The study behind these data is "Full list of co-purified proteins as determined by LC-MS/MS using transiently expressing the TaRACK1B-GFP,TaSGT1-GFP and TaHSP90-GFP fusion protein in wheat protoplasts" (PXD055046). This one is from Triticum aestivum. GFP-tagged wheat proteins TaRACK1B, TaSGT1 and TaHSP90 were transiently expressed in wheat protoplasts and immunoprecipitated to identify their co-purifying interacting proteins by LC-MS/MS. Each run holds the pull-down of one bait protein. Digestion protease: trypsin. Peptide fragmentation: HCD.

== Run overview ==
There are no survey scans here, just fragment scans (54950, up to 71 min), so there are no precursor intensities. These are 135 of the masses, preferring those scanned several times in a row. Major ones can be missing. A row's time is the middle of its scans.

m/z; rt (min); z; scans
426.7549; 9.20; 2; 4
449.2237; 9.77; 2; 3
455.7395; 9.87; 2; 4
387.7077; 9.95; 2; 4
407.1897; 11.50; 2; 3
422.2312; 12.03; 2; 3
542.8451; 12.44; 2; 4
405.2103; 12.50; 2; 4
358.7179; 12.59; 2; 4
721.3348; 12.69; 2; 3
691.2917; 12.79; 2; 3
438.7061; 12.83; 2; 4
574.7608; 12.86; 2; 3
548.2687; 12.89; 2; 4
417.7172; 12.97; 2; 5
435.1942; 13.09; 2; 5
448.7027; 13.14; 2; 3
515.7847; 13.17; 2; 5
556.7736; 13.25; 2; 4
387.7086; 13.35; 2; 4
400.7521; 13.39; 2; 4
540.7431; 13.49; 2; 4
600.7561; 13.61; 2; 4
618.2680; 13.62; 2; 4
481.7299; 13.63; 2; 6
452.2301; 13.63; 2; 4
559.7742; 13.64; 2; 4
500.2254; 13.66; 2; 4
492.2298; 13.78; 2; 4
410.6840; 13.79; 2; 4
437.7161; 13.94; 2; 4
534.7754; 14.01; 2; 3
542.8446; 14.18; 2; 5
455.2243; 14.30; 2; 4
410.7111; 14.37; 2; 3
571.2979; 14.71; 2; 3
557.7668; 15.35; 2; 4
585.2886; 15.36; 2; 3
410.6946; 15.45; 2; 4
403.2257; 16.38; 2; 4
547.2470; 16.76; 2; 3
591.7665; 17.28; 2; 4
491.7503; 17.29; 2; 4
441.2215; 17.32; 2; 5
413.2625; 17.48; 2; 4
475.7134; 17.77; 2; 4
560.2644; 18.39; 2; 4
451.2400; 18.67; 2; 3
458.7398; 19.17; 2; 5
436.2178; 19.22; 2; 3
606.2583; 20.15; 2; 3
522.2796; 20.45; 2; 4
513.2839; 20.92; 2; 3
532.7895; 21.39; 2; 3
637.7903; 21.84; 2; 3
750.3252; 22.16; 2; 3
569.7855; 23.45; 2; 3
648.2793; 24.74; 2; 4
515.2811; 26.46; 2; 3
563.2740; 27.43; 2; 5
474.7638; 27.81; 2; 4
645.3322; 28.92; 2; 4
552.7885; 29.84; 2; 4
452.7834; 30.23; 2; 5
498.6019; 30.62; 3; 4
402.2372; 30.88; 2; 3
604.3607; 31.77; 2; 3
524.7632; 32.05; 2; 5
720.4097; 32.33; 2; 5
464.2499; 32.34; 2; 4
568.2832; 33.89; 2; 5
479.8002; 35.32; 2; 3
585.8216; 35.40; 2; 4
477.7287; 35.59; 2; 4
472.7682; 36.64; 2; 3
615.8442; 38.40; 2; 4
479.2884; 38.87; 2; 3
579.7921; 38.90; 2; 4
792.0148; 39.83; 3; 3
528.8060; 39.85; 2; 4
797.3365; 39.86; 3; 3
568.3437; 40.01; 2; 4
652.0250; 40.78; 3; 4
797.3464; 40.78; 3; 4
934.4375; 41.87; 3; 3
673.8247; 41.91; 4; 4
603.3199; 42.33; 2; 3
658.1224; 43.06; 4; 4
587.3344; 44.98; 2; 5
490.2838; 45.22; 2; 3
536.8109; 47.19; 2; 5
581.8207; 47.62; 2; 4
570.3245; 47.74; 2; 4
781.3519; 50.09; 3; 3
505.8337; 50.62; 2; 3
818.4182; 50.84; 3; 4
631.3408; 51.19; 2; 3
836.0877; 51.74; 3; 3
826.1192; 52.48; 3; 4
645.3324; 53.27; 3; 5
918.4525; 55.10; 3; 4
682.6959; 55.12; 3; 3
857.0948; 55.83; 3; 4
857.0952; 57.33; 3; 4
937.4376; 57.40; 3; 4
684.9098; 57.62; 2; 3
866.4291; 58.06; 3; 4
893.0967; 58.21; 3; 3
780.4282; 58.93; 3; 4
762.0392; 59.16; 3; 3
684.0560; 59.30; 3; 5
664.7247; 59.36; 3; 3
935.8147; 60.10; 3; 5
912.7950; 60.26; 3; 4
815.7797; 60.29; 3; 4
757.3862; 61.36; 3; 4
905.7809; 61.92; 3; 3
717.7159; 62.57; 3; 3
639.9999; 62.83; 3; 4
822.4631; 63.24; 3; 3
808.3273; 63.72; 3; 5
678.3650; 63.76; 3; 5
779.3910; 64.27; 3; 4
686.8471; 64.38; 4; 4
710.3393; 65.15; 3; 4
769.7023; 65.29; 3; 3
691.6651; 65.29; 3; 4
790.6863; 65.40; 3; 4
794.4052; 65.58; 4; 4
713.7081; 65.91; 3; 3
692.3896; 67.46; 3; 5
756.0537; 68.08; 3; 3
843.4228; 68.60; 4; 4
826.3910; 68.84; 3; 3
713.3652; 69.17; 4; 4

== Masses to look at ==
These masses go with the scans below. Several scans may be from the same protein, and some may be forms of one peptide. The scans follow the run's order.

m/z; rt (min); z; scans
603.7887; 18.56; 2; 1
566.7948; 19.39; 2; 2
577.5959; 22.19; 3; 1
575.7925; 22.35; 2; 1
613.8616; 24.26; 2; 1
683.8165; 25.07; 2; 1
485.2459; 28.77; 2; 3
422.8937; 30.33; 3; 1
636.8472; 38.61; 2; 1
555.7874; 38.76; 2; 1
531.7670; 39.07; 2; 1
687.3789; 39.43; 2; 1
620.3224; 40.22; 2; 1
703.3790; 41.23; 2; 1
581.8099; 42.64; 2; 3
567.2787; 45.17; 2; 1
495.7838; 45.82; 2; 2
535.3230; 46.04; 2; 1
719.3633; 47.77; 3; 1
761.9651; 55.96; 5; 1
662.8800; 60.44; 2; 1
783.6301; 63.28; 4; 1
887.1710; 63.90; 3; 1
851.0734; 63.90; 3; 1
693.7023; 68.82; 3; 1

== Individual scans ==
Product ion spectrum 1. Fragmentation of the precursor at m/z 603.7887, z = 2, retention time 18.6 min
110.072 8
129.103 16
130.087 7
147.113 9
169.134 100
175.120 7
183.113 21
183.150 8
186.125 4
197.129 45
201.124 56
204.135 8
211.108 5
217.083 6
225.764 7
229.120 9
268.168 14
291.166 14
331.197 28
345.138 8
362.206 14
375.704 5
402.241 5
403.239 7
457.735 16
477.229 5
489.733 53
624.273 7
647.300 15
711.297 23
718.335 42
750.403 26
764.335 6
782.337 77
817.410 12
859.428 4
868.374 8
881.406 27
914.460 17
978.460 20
Explained peaks: y1 at 147.113, y2 at 204.135, y3 at 291.166, y4 at 362.206, y5 at 477.229, y6 at 624.273, y7 at 711.297, y8 at 782.337, y9 at 881.406, y10 at 978.460, y10++ at 489.733, b2 at 229.120, y1-H2O at 129.103, y1-NH3 at 130.087, y2-H2O at 186.125, y7-CH4SO at 647.300, y8-CH4SO at 718.335, y8-H2O at 764.335, y9-CH4SO at 817.410, y10-CH4SO at 914.460, y10-CH4SO++ at 457.735, b2-H2O at 211.108, a2 at 201.124, internal VP-CO at 169.134, internal VP at 197.129, internal PVA at 268.168
Best match: EVPVASM(ox)DASGK (confidence 0.99)
Source protein: Coatomer subunit beta' (CFC21_107215, A0A9R1MFZ6)

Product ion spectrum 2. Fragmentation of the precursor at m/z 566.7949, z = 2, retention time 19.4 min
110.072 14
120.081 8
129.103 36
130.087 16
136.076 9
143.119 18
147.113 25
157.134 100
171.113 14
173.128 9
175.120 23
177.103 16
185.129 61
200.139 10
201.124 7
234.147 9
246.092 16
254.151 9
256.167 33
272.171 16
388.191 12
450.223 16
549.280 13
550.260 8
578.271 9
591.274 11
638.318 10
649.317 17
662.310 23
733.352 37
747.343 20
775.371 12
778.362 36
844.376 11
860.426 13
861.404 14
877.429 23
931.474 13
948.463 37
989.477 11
Explained peaks: y1 at 147.113, y2 at 234.147, y4 at 450.223, y6 at 649.317, y7 at 778.362, y8 at 877.429, y9 at 948.463, b2 at 185.129, b3 at 256.167, y1-H2O at 129.103, y1-NH3 at 130.087, a2 at 157.134, internal AV-CO at 143.119, internal AV at 171.113
Best match: AIAVEAQSESK (confidence 0.99)
Source protein: Coatomer subunit beta' (CFC21_107215, A0A9R1MFZ6)

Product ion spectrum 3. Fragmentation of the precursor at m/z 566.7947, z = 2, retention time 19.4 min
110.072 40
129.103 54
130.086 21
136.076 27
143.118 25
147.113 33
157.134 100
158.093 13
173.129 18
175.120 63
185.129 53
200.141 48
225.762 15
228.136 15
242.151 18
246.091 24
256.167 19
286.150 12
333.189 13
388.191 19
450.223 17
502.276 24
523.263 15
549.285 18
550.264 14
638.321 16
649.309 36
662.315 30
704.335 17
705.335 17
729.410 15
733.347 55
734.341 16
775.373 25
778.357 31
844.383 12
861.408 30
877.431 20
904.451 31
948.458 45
The same precursor as scan 2 and at about the same time. Recurring here: scan 2's b2, b3, y1, y4, y6, y7, y8 and y9.
Explained peaks: y1 at 147.113, y4 at 450.223, y6 at 649.309, y7 at 778.357, y8 at 877.431, y9 at 948.458, b2 at 185.129, b3 at 256.167, y1-H2O at 129.103, y1-NH3 at 130.086, a2 at 157.134
Best match: AIAVEAQSESK (confidence 0.99)
Source protein: Coatomer subunit beta' (CFC21_107215, A0A9R1MFZ6)

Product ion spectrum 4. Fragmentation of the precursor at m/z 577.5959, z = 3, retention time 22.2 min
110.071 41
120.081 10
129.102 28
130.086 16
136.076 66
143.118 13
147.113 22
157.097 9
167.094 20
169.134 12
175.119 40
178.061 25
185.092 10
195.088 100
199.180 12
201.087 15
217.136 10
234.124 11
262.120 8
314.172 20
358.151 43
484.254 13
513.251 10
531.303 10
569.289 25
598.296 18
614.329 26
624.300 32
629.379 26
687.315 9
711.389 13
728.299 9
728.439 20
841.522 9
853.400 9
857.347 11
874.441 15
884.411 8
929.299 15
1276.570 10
Explained peaks: y1 at 147.113, y4 at 484.254, y5 at 598.296, y6 at 711.389, y7 at 874.441, y11 at 1276.570, y12++ at 687.315, b2 at 195.088, b3 at 358.151, b7 at 728.299, b8 at 857.347, y1-H2O at 129.102, y1-NH3 at 130.086, a2 at 167.094, internal PS-CO at 157.097, internal PS at 185.092, Imm-H at 110.071, Imm-Y at 136.076
Best match: GHYPSADEYLNHAEK (confidence 0.99)
Source protein: Coatomer subunit beta' (CFC21_107215, A0A9R1MFZ6)
Probable co-eluting peptide: AELLVGTPAKR, charge 2, m/z 577.85; its peaks: y1 at 175.119, b2 at 201.087, b3 at 314.172, y6 at 629.379, y7 at 728.439, y8 at 841.522

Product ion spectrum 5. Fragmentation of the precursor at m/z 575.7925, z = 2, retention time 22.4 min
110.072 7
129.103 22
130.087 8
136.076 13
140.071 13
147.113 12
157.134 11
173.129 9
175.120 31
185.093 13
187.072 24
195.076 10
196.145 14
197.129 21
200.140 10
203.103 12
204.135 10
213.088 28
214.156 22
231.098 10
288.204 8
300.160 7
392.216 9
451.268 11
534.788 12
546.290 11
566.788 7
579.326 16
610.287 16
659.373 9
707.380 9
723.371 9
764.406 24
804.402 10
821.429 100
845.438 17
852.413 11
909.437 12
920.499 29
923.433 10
Explained peaks: y1 at 147.113, y2 at 204.135, y4 at 392.216, y6 at 610.287, y7 at 723.371, y8 at 852.413, y9 at 909.437, y1-H2O at 129.103, y1-NH3 at 130.087, y6-CH4SO at 546.290, y7-CH4SO at 659.373, y9-CH4SO at 845.438, a2 at 214.156, parent-H2O++ at 566.788
Best match: QLGELAM(ox)STGK (confidence 0.99)
Source protein: Coatomer subunit beta' (CFC21_107215, A0A9R1MFZ6)

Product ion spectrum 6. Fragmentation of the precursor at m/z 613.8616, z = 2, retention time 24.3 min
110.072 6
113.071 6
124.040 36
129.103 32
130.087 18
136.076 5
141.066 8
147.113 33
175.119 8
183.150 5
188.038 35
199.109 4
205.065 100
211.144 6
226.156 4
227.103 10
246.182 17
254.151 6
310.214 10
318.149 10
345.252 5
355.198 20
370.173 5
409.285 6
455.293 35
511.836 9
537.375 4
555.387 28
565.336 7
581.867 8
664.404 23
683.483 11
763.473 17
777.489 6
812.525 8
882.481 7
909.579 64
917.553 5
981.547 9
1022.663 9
Explained peaks: y1 at 147.113, y2 at 246.182, y3 at 345.252, y5 at 555.387, y6 at 683.483, y7 at 812.525, y8 at 909.579, y8++ at 455.293, y9 at 1022.663, y9++ at 511.836, b2 at 205.065, b3 at 318.149, b8 at 882.481, b9 at 981.547, y1-H2O at 129.103, y1-NH3 at 130.087, b2-CH4SO at 141.066, b3-CH4SO at 254.151, b9-CH4SO at 917.553, parent-CH4SO++ at 581.867, internal LP-CO at 183.150, internal PE-CO at 199.109, internal LP at 211.144, internal KP at 226.156, internal PE at 227.103, internal PIV at 310.214, internal PEK at 355.198, internal PIVV at 409.285, internal PEKPI at 565.336, internal PEKPIV at 664.404
Best match: GM(ox)LPEKPIVVK (confidence 0.99)
Source protein: Large ribosomal subunit protein uL15/eL18 domain-containing protein (CFC21_022506, A0A9R1EBU4)

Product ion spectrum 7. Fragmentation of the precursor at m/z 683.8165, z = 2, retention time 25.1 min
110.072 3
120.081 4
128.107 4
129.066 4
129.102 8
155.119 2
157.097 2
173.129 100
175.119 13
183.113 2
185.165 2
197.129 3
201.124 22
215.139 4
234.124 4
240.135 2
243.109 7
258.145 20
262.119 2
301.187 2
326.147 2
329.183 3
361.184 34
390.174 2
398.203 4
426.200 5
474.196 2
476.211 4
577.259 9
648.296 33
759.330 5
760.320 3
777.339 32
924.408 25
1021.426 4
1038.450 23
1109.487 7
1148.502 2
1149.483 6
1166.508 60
Explained peaks: y1 at 175.119, y3 at 361.184, y4 at 476.211, y5 at 577.259, y6 at 648.296, y7 at 777.339, y8 at 924.408, y9 at 1038.450, y10 at 1109.487, y11 at 1166.508, b2 at 201.124, b3 at 258.145, b4 at 329.183, y7-H2O at 759.330, y7-NH3 at 760.320, y9-NH3 at 1021.426, y11-H2O at 1148.502, y11-NH3 at 1149.483, b2-H2O at 183.113, b3-H2O at 240.135, b5-NH3 at 426.200, a2 at 173.129, a4 at 301.187, internal GA at 129.066, internal VG-CO at 129.102, internal VG at 157.097, internal NF-CO at 234.124, internal GAN at 243.109, internal NF at 262.119, Imm-F at 120.081
Best match: TVGANFEATDGER (confidence 0.99)
Source protein: Coatomer subunit beta' (CFC21_107215, A0A9R1MFZ6)

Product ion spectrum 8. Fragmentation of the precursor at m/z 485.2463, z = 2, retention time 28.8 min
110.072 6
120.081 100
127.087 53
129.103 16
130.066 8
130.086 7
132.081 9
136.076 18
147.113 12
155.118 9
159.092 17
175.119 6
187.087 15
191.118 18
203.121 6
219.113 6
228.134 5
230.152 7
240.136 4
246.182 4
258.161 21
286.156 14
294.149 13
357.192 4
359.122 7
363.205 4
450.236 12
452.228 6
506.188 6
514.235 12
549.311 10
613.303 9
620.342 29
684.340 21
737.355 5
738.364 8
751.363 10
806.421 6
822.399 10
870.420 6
Explained peaks: y1 at 147.113, y2 at 294.149, y4 at 514.235, y5 at 613.303, y6 at 684.340, y7 at 870.420, b2 at 286.156, b3 at 357.192, y1-H2O at 129.103, y1-NH3 at 130.086, y2-CH4SO at 230.152, y4-CH4SO at 450.236, y6-CH4SO at 620.342, y7-CH4SO at 806.421, a2 at 258.161, internal AVG at 228.134, Imm-Y at 136.076, Imm-W at 159.092
Best match: VWAVGYM(ox)K (confidence 0.99)
Source protein: Coatomer subunit beta' (CFC21_107215, A0A9R1MFZ6)

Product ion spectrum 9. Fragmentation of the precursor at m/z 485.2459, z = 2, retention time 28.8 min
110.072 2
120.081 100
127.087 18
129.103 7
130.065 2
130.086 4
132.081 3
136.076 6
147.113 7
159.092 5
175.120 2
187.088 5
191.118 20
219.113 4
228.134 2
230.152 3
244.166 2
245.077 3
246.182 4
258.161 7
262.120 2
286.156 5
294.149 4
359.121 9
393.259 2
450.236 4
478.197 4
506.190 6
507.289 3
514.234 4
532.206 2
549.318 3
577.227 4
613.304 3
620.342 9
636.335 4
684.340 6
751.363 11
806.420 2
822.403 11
The same precursor as scan 8 and at about the same time. Shared peaks include that scan's b2, y1, y2, y4, y5 and y6.
Explained peaks: y1 at 147.113, y2 at 294.149, y4 at 514.234, y5 at 613.304, y6 at 684.340, b2 at 286.156, y1-H2O at 129.103, y1-NH3 at 130.086, y2-CH4SO at 230.152, y4-CH4SO at 450.236, y6-CH4SO at 620.342, y7-CH4SO at 806.420, a2 at 258.161, Imm-Y at 136.076, Imm-W at 159.092
Best match: VWAVGYM(ox)K (confidence 0.99)
Source protein: Coatomer subunit beta' (CFC21_107215, A0A9R1MFZ6)

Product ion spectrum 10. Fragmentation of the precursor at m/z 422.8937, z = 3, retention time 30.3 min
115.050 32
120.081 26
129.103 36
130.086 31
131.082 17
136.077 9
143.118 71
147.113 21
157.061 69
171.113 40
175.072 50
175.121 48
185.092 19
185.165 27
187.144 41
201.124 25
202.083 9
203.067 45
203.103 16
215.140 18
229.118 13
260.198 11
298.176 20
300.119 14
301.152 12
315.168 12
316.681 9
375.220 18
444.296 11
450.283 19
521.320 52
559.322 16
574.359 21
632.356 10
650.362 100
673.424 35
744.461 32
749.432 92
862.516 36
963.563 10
Explained peaks: y1 at 175.121, y3 at 450.283, y4 at 521.320, y5 at 650.362, y6 at 749.432, y6++ at 375.220, y7 at 862.516, y8 at 963.563, b2 at 203.067, y5-H2O at 632.356, y5-H2O++ at 316.681, a2 at 175.072, internal TT-H2O at 185.092, internal TL-CO at 187.144, internal VE-CO at 201.124, internal TT at 203.103, internal TL at 215.140, internal VE at 229.118, Imm-F at 120.081
Best match: SDTTLVEAFKR (confidence 0.99)
Source protein: Coatomer subunit beta' (CFC21_107215, A0A9R1MFZ6)

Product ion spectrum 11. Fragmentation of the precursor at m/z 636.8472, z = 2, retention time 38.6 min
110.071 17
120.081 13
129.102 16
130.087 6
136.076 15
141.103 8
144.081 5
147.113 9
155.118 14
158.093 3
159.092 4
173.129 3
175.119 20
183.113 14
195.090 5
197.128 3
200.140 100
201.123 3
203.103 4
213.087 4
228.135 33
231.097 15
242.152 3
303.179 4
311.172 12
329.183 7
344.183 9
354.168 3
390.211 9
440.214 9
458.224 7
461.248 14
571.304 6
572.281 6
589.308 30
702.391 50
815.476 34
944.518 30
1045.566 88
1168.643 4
Explained peaks: y1 at 175.119, y3 at 303.179, y4 at 390.211, y5 at 461.248, y6 at 589.308, y7 at 702.391, y8 at 815.476, y9 at 944.518, y10 at 1045.566, b2 at 228.135, b3 at 329.183, b4 at 458.224, y1-NH3 at 158.093, y6-NH3 at 572.281, b3-H2O at 311.172, b4-H2O at 440.214, a2 at 200.140, internal TE-CO at 203.103, internal TE-H2O at 213.087, internal TE at 231.097, internal IQ at 242.152, internal ITE at 344.183
Best match: NITEIIQASGAR (confidence 0.99)
Source protein: K Homology domain-containing protein (LOC123139951, A0A3B6PVC1)

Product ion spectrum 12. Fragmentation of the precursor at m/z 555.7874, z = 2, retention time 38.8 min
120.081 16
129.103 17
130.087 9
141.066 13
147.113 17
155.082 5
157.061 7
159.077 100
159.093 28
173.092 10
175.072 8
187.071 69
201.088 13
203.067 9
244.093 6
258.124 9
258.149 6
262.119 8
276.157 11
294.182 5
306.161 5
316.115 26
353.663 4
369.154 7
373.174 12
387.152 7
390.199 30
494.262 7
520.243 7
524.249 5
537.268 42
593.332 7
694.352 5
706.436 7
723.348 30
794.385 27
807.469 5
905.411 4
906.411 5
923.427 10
Against scan 10, this peptide measures about 156.10 Da lighter. Recurring here: scan 10's b2. Shifted by that mass: that scan's y3 to 294.182 (y2 here), y5 to 494.262 (y4 here), y6 to 593.332 (y5 here), y8 to 807.469 (y7 here).
Explained peaks: y1 at 147.113, y2 at 294.182, y4 at 494.262, y5 at 593.332, y7 at 807.469, b2 at 203.067, y1-H2O at 129.103, y1-NH3 at 130.087, b4-H2O at 387.152, a2 at 175.072, Imm-F at 120.081
Best match: SDTTLVEAFK (confidence 0.90)
Source protein: Coatomer subunit beta' (CFC21_107215, A0A9R1MFZ6)

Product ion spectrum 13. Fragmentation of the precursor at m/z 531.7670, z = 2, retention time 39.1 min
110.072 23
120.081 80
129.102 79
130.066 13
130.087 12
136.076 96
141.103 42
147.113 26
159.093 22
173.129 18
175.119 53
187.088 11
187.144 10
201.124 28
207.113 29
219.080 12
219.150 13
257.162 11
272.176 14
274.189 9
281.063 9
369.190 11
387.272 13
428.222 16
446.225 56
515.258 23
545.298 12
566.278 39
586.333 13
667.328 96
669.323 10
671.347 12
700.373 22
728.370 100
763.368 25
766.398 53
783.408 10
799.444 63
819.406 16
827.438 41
Explained peaks: y1 at 147.113, y4 at 446.225, y5 at 545.298, y7 at 763.368, y1-H2O at 129.102, y1-NH3 at 130.087, y4-H2O at 428.222, b3-H2O at 369.190, a2 at 272.176, Imm-W at 159.093
Best match: LWSMVPSDK (confidence 0.99)
Source protein: a variant or close relative of Large ribosomal subunit protein uL15/eL18 domain-containing protein (CFC21_022506, A0A9R1EBU4)

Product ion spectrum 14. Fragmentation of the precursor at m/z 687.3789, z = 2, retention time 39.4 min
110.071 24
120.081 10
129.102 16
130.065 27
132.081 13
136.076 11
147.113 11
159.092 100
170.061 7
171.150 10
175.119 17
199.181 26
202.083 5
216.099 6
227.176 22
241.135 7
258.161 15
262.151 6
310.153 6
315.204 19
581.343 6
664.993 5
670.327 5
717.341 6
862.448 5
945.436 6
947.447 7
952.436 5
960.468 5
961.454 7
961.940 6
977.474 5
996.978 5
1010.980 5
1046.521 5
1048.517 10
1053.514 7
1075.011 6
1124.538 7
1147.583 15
Explained peaks: y1 at 147.113, y8 at 862.448, y9 at 977.474, y10 at 1048.517, y11 at 1147.583, b2 at 227.176, y1-H2O at 129.102, y9-NH3 at 960.468, a2 at 199.181
Best match: IIVADGTEDVTIK (confidence 0.90)
Source protein: Protein-serine/threonine kinase (CAMPLR22A2D_LOCUS1378, A0A9R1JF29)

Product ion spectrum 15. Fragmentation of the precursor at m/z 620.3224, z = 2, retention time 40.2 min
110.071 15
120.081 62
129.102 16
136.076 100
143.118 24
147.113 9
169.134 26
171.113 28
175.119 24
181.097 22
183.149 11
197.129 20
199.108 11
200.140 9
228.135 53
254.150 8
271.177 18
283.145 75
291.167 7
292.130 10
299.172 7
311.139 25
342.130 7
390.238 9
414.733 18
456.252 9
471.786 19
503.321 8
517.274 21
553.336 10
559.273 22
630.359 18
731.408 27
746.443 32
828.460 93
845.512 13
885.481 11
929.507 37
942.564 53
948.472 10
Explained peaks: y1 at 175.119, y4 at 517.274, y5 at 630.359, y6 at 731.408, y7 at 828.460, y7++ at 414.733, y8 at 929.507, b2 at 311.139, y8-H2O++ at 456.252, a2 at 283.145, internal TP-H2O at 181.097, internal TP at 199.108, Imm-F at 120.081, Imm-Y at 136.076
Best match: FYTPTINVER (confidence 0.99)
Source protein: Large ribosomal subunit protein uL15/eL18 domain-containing protein (CFC21_022506, A0A9R1EBU4)
Probable co-eluting peptide: GLGAPVGSVIVGSK, charge 2, m/z 620.87; its peaks: y1 at 147.113, b2 at 171.113, b3 at 228.135, y3 at 291.167, b4 at 299.172, y4 at 390.238, y5 at 503.321, y8 at 746.443, y9 at 845.512, y10 at 942.564

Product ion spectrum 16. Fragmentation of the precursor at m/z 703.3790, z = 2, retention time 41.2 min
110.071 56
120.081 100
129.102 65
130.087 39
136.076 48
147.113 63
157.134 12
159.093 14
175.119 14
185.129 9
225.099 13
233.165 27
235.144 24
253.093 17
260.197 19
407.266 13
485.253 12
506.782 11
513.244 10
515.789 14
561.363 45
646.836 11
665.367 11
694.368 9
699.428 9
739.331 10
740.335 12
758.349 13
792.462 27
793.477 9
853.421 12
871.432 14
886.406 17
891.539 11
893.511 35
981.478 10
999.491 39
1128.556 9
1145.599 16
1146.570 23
Explained peaks: y1 at 147.113, y2 at 260.197, y3 at 407.266, y7 at 792.462, y8 at 893.511, y9++ at 515.789, y10 at 1145.599, y11++ at 646.836, b4 at 513.244, b7 at 758.349, b8 at 871.432, b9 at 999.491, b10 at 1146.570, y1-H2O at 129.102, y1-NH3 at 130.087, y9-H2O++ at 506.782, b7-H2O at 740.335, b8-H2O at 853.421, b9-H2O at 981.478, b10-H2O at 1128.556, a2 at 233.165, a4 at 485.253, parent-H2O++ at 694.368, internal DH-CO at 225.099, internal DH at 253.093, Imm-H at 110.071, Imm-F at 120.081
Best match: IFDHTGSLQFIK (confidence 0.99)
Source protein: Eukaryotic translation initiation factor 2A (LOC123144759, A0A3B6PNT6)

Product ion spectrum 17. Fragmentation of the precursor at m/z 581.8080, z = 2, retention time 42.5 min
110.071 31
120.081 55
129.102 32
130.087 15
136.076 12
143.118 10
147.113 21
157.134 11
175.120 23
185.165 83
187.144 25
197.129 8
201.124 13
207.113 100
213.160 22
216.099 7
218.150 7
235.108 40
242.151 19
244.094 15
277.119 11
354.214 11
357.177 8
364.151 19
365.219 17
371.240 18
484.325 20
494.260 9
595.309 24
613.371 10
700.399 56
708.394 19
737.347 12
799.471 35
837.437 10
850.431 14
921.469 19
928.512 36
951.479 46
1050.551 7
Explained peaks: y1 at 175.120, y3 at 371.240, y4 at 484.325, y5 at 613.371, y6 at 700.399, y7 at 799.471, y8 at 928.512, b2 at 235.108, b3 at 364.151, y3-NH3 at 354.214, a2 at 207.113, internal PV at 197.129, internal FE at 277.119, Imm-F at 120.081
Best match: SFEVSELPVR (confidence 0.99)
Source protein: Coatomer subunit beta' (CFC21_107215, A0A9R1MFZ6)

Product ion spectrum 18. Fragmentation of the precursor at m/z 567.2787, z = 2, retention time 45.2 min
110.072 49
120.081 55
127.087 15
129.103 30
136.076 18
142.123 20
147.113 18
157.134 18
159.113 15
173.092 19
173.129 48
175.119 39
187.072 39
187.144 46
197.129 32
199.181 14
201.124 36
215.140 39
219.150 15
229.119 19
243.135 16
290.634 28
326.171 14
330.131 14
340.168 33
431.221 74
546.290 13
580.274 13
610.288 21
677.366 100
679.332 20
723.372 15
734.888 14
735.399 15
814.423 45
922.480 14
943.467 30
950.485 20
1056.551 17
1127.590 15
Against scan 5, this peptide measures about 17.03 Da lighter. Shared peaks include scan 5's y1, y6 and y7.
Explained peaks: y1 at 147.113, y6 at 610.288, y7 at 723.372, y1-H2O at 129.103, y6-CH4SO at 546.290, a2 at 197.129
Best match: (pyro)-QLGELAM(ox)STGK (confidence 0.90)
Source protein: Coatomer subunit beta' (CFC21_107215, A0A9R1MFZ6)

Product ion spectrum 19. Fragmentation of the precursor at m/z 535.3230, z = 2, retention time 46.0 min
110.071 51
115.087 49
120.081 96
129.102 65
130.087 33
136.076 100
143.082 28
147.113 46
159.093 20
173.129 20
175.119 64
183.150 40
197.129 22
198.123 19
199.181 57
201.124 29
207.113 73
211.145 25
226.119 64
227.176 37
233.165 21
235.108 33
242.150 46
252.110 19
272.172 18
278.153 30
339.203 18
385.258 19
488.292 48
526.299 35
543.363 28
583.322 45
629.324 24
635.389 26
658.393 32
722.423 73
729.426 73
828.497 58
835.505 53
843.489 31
Explained peaks: y1 at 175.119, y5 at 543.363, y6 at 658.393, y7 at 729.426, y8 at 828.497, b2 at 143.082, b3 at 242.150, a2 at 115.087
Best match: AAVVADLLAAR (confidence 0.99)
Source protein: serine O-acetyltransferase (CFC21_008413, A0A9R1DG85)

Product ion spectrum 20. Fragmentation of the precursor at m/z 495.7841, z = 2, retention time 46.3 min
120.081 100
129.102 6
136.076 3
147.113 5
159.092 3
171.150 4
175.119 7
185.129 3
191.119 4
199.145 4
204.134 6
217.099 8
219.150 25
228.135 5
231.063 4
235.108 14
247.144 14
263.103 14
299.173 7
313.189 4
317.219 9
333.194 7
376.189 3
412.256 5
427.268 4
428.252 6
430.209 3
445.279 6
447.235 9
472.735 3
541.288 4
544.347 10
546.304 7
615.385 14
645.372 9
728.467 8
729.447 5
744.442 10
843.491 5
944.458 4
Explained peaks: y1 at 147.113, y2 at 204.134, y3 at 317.219, y4 at 445.279, y5 at 544.347, y6 at 615.385, y7 at 728.467, y8 at 843.491, b2 at 263.103, b3 at 376.189, y1-H2O at 129.102, y4-H2O at 427.268, y4-NH3 at 428.252, a2 at 235.108, internal LA at 185.129, internal VQ at 228.135, internal AVQ at 299.173, internal LAVQ at 412.256, Imm-F at 120.081
Best match: FDLAVQLGK (confidence 0.99)
Source protein: Coatomer subunit beta' (CFC21_107215, A0A9R1MFZ6)

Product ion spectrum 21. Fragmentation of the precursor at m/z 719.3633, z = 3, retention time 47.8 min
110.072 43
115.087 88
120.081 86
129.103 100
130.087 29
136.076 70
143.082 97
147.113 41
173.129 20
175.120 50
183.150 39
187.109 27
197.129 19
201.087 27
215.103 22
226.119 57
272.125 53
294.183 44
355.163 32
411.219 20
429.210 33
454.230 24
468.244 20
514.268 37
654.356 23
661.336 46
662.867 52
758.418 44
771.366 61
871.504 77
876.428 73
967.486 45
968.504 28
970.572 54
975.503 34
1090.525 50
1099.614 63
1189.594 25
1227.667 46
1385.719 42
Explained peaks: y1 at 147.113, y2 at 294.183, y4 at 514.268, y5 at 661.336, y7 at 876.428, y8 at 975.503, y9 at 1090.525, y10 at 1189.594, y12 at 1385.719, b2 at 143.082, b3 at 272.125, b9 at 771.366, b11 at 967.486, y1-H2O at 129.103, y1-NH3 at 130.087, a2 at 115.087, internal VS at 187.109, internal PV at 197.129, internal AE at 201.087, internal VD at 215.103, Imm-F at 120.081, Imm-Y at 136.076
Best match: AAEAGGDKAPVVDVSQFGYFK (confidence 0.99)
Source protein: Large ribosomal subunit protein uL15/eL18 domain-containing protein (CFC21_022506, A0A9R1EBU4)

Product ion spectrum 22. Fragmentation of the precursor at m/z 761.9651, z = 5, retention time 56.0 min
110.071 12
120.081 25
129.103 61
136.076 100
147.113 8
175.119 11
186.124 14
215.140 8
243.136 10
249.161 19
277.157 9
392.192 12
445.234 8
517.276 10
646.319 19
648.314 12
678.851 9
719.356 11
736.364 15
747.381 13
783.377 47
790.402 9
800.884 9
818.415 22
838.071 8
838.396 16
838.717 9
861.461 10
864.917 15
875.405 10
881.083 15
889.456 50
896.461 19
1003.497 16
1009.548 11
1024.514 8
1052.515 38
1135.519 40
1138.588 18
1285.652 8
Explained peaks: y1 at 175.119, y4 at 517.276, y5 at 646.319, y6 at 783.377, y6++ at 392.192, y7 at 896.461, y8 at 1009.548, y9 at 1138.588, y10 at 1285.652, y11++ at 678.851, y12++ at 736.364, y13++ at 800.884, y15++ at 864.917, y20++ at 1135.519, y24+++ at 881.083, b5 at 648.314, b6 at 747.381, b7 at 818.415, b8 at 889.456, b8++ at 445.234, b9 at 1052.515, a8 at 861.461, internal GK at 186.124, internal LE-CO at 215.140, internal LE at 243.136, internal YL-CO at 249.161, internal YL at 277.157, Imm-H at 110.071, Imm-F at 120.081, Imm-Y at 136.076
Best match: YNRDVVAAYLEGGKPADEEGAEDAFELLHEVNER (confidence 0.99)
Source protein: Coatomer subunit beta' (CFC21_107215, A0A9R1MFZ6)

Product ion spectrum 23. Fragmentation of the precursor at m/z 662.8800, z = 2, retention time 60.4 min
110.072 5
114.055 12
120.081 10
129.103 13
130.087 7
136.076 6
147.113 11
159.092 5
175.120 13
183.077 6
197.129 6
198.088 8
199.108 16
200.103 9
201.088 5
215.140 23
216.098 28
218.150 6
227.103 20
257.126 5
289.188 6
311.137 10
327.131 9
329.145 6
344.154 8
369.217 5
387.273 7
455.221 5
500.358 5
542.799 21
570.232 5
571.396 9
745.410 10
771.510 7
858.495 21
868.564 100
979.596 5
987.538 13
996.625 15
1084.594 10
Explained peaks: y1 at 175.120, y3 at 387.273, y4 at 500.358, y5 at 571.396, y7 at 771.510, y8 at 868.564, y9 at 996.625, b1 at 114.055, b2 at 201.088, b3 at 329.145, y9-NH3 at 979.596, b2-H2O at 183.077, b3-H2O at 311.137, internal SQ-H2O at 198.088, internal SQ at 216.098, internal QQ at 257.126, internal PSLA at 369.217
Best match: (ac)-ASQQPSLAILVR (confidence 0.99)
Source protein: Eukaryotic translation initiation factor 2A (LOC123144759, A0A3B6PNT6)
Probable co-eluting peptide: ELPELDDLLAAK, charge 2, m/z 663.86; its peaks: y1 at 147.113, y2 at 218.150, y3 at 289.188, y7 at 745.410, y8 at 858.495, y9 at 987.538, y10 at 1084.594

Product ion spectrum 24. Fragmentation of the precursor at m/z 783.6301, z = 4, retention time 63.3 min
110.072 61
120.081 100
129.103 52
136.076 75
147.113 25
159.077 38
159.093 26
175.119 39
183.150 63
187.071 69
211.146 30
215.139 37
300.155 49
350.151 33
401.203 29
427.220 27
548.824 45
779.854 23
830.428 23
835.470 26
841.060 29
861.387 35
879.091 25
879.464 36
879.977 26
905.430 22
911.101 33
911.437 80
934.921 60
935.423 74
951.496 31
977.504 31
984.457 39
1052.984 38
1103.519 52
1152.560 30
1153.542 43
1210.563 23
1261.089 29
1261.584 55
Explained peaks: y1 at 175.119, y13++ at 779.854, y14++ at 861.387, y15++ at 934.921, y16++ at 984.457, y17++ at 1052.984, y18++ at 1103.519, y20++ at 1210.563, y21++ at 1261.089, y21+++ at 841.060, y23+++ at 911.101, b2 at 187.071, b3 at 300.155, b4 at 401.203, a2 at 159.077, internal PL-CO at 183.150, internal PL at 211.146, internal LT at 215.139, internal PLTD at 427.220, Imm-H at 110.072, Imm-F at 120.081, Imm-Y at 136.076, Imm-W at 159.093, y23+++ iso1 at 911.437, y15++ iso1 at 935.423, y21++ iso1 at 1261.584
Best match: DALTPLTDVTHVFYAAWSSHETEDRNR (confidence 0.90)
Source protein: PRISE-like Rossmann-fold domain-containing protein (CFC21_038381, A0A9R1FCH5)

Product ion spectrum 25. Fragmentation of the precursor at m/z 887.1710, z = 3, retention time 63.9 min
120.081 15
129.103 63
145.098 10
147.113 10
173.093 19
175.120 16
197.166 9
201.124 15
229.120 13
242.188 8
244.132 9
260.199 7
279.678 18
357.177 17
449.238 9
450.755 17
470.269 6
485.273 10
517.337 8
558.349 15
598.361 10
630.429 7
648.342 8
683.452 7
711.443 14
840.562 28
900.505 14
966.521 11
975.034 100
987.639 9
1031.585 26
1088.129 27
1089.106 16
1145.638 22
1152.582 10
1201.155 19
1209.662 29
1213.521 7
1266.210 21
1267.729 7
Explained peaks: y1 at 175.120, y4 at 558.349, y4++ at 279.678, y7 at 900.505, y7++ at 450.755, y17++ at 975.034, y18++ at 1031.585, y19++ at 1088.129, y20++ at 1145.638, y21++ at 1209.662, y22++ at 1266.210, b2 at 242.188, b4 at 485.273, b5 at 598.361, b6 at 711.443, y10-NH3 at 1152.582, y17-NH3++ at 966.521, y21-NH3++ at 1201.155, a6 at 683.452, internal DL-CO at 201.124, internal DL at 229.120, internal LQD at 357.177
Best match: KLQDLLPTIINQLGPDNLDNLRR (confidence 0.90)
Source protein: Nascent polypeptide-associated complex subunit beta (A0A3B6IWT8)

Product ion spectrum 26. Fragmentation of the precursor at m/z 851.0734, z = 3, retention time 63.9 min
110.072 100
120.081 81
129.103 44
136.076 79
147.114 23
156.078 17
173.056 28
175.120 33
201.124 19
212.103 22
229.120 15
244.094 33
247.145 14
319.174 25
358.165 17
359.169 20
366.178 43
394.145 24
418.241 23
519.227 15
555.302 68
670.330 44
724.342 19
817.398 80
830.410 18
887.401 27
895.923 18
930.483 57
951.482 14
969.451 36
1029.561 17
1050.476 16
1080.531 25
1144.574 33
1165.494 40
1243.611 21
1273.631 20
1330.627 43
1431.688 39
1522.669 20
Explained peaks: y1 at 175.120, y3 at 319.174, y4 at 418.241, y5 at 555.302, y6 at 670.330, y7 at 817.398, y8 at 930.483, y9 at 1029.561, y10 at 1144.574, y11 at 1273.631, b2 at 229.120, b3 at 366.178, b6 at 724.342, b7 at 887.401, b8 at 1050.476, b9 at 1165.494, b12 at 1522.669, a2 at 201.124, internal PN at 212.103, internal DLE at 358.165, Imm-H at 110.072, Imm-F at 120.081, Imm-Y at 136.076
Best match: LDHPNFYYDLEDVLFDHVSGR (confidence 0.90)
Source protein: PRISE-like Rossmann-fold domain-containing protein (CFC21_038381, A0A9R1FCH5)

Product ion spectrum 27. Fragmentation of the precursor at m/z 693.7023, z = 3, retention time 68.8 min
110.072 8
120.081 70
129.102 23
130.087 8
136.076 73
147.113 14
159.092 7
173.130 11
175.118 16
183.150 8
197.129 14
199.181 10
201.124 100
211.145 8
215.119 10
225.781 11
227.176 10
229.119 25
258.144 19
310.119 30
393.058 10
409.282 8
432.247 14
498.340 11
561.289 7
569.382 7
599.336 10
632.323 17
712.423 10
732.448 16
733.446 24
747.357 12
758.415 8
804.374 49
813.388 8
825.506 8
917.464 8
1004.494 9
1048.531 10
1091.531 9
Explained peaks: y1 at 147.113, y4 at 432.247, y5 at 561.289, y6 at 632.323, y7 at 747.357, y8 at 804.374, y9 at 917.464, y10 at 1004.494, y11 at 1091.531, b2 at 229.119, b6 at 599.336, b7 at 712.423, b8 at 825.506, y1-H2O at 129.102, y1-NH3 at 130.087, y2-H2O at 258.144, a2 at 201.124, internal LL-CO at 199.181, internal LL at 227.176, Imm-Y at 136.076
Best match: DLSGLLLLYSSLGDAEGVEK (confidence 0.99)
Source protein: Coatomer subunit beta' (CFC21_107215, A0A9R1MFZ6)

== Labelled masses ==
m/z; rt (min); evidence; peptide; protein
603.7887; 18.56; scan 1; EVPVASM(ox)DASGK; Coatomer subunit beta' (A0A9R1MFZ6)
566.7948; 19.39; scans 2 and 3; AIAVEAQSESK; Coatomer subunit beta' (A0A9R1MFZ6)
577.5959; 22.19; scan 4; GHYPSADEYLNHAEK; Coatomer subunit beta' (A0A9R1MFZ6)
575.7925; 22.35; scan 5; QLGELAM(ox)STGK; Coatomer subunit beta' (A0A9R1MFZ6)
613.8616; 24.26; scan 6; GM(ox)LPEKPIVVK; Large ribosomal subunit protein uL15/eL18 domain-containing protein (A0A9R1EBU4)
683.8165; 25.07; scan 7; TVGANFEATDGER; Coatomer subunit beta' (A0A9R1MFZ6)
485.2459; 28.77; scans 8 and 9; VWAVGYM(ox)K; Coatomer subunit beta' (A0A9R1MFZ6)
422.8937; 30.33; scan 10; SDTTLVEAFKR; Coatomer subunit beta' (A0A9R1MFZ6)
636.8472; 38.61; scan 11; NITEIIQASGAR; K Homology domain-containing protein (A0A3B6PVC1)
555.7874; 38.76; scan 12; SDTTLVEAFK; Coatomer subunit beta' (A0A9R1MFZ6)
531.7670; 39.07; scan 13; LWSMVPSDK; a variant or close relative of Large ribosomal subunit protein uL15/eL18 domain-containing protein (A0A9R1EBU4)
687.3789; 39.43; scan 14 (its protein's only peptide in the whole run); IIVADGTEDVTIK; Protein-serine/threonine kinase (A0A9R1JF29) (rests on one peptide)
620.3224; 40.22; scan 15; FYTPTINVER; Large ribosomal subunit protein uL15/eL18 domain-containing protein (A0A9R1EBU4)
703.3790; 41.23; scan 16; IFDHTGSLQFIK; Eukaryotic translation initiation factor 2A (A0A3B6PNT6)
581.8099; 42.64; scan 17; SFEVSELPVR; Coatomer subunit beta' (A0A9R1MFZ6)
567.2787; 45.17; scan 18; (pyro)-QLGELAM(ox)STGK; Coatomer subunit beta' (A0A9R1MFZ6)
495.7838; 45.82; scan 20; FDLAVQLGK; Coatomer subunit beta' (A0A9R1MFZ6)
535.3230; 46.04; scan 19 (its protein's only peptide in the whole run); AAVVADLLAAR; serine O-acetyltransferase (A0A9R1DG85) (rests on one peptide)
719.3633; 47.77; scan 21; AAEAGGDKAPVVDVSQFGYFK; Large ribosomal subunit protein uL15/eL18 domain-containing protein (A0A9R1EBU4)
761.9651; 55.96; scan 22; YNRDVVAAYLEGGKPADEEGAEDAFELLHEVNER; Coatomer subunit beta' (A0A9R1MFZ6)
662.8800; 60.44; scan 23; (ac)-ASQQPSLAILVR; Eukaryotic translation initiation factor 2A (A0A3B6PNT6)
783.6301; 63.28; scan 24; DALTPLTDVTHVFYAAWSSHETEDRNR; PRISE-like Rossmann-fold domain-containing protein (A0A9R1FCH5)
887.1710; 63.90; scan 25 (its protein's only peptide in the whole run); KLQDLLPTIINQLGPDNLDNLRR; Nascent polypeptide-associated complex subunit beta (A0A3B6IWT8) (rests on one peptide)
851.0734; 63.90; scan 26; LDHPNFYYDLEDVLFDHVSGR; PRISE-like Rossmann-fold domain-containing protein (A0A9R1FCH5)
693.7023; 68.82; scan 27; DLSGLLLLYSSLGDAEGVEK; Coatomer subunit beta' (A0A9R1MFZ6)

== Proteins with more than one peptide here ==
- Scans 1, 2, 3, 4, 5, 7, 8, 9, 10, 12, 17, 18, 20, 22 and 27: 12 peptides of Coatomer subunit beta' (CFC21_107215, A0A9R1MFZ6). These scans cover residues 52-61, 274-281, 302-313, 329-341, 491-524, 646-654, 660-670, 673-683, 696-715 and 817-842 of its 908 residues.
- Scans 6, 13, 15 and 21: 4 peptides of Large ribosomal subunit protein uL15/eL18 domain-containing protein (CFC21_022506, A0A9R1EBU4) or of its close relatives.
- Scans 16 and 23: 2 peptides of Eukaryotic translation initiation factor 2A (LOC123144759, A0A3B6PNT6). These scans cover residues 2-13 and 390-401 of its 521 residues.
- Scans 24 and 26: 2 peptides of PRISE-like Rossmann-fold domain-containing protein (CFC21_038381, A0A9R1FCH5). These scans cover residues 95-121 and 178-198 of its 397 residues.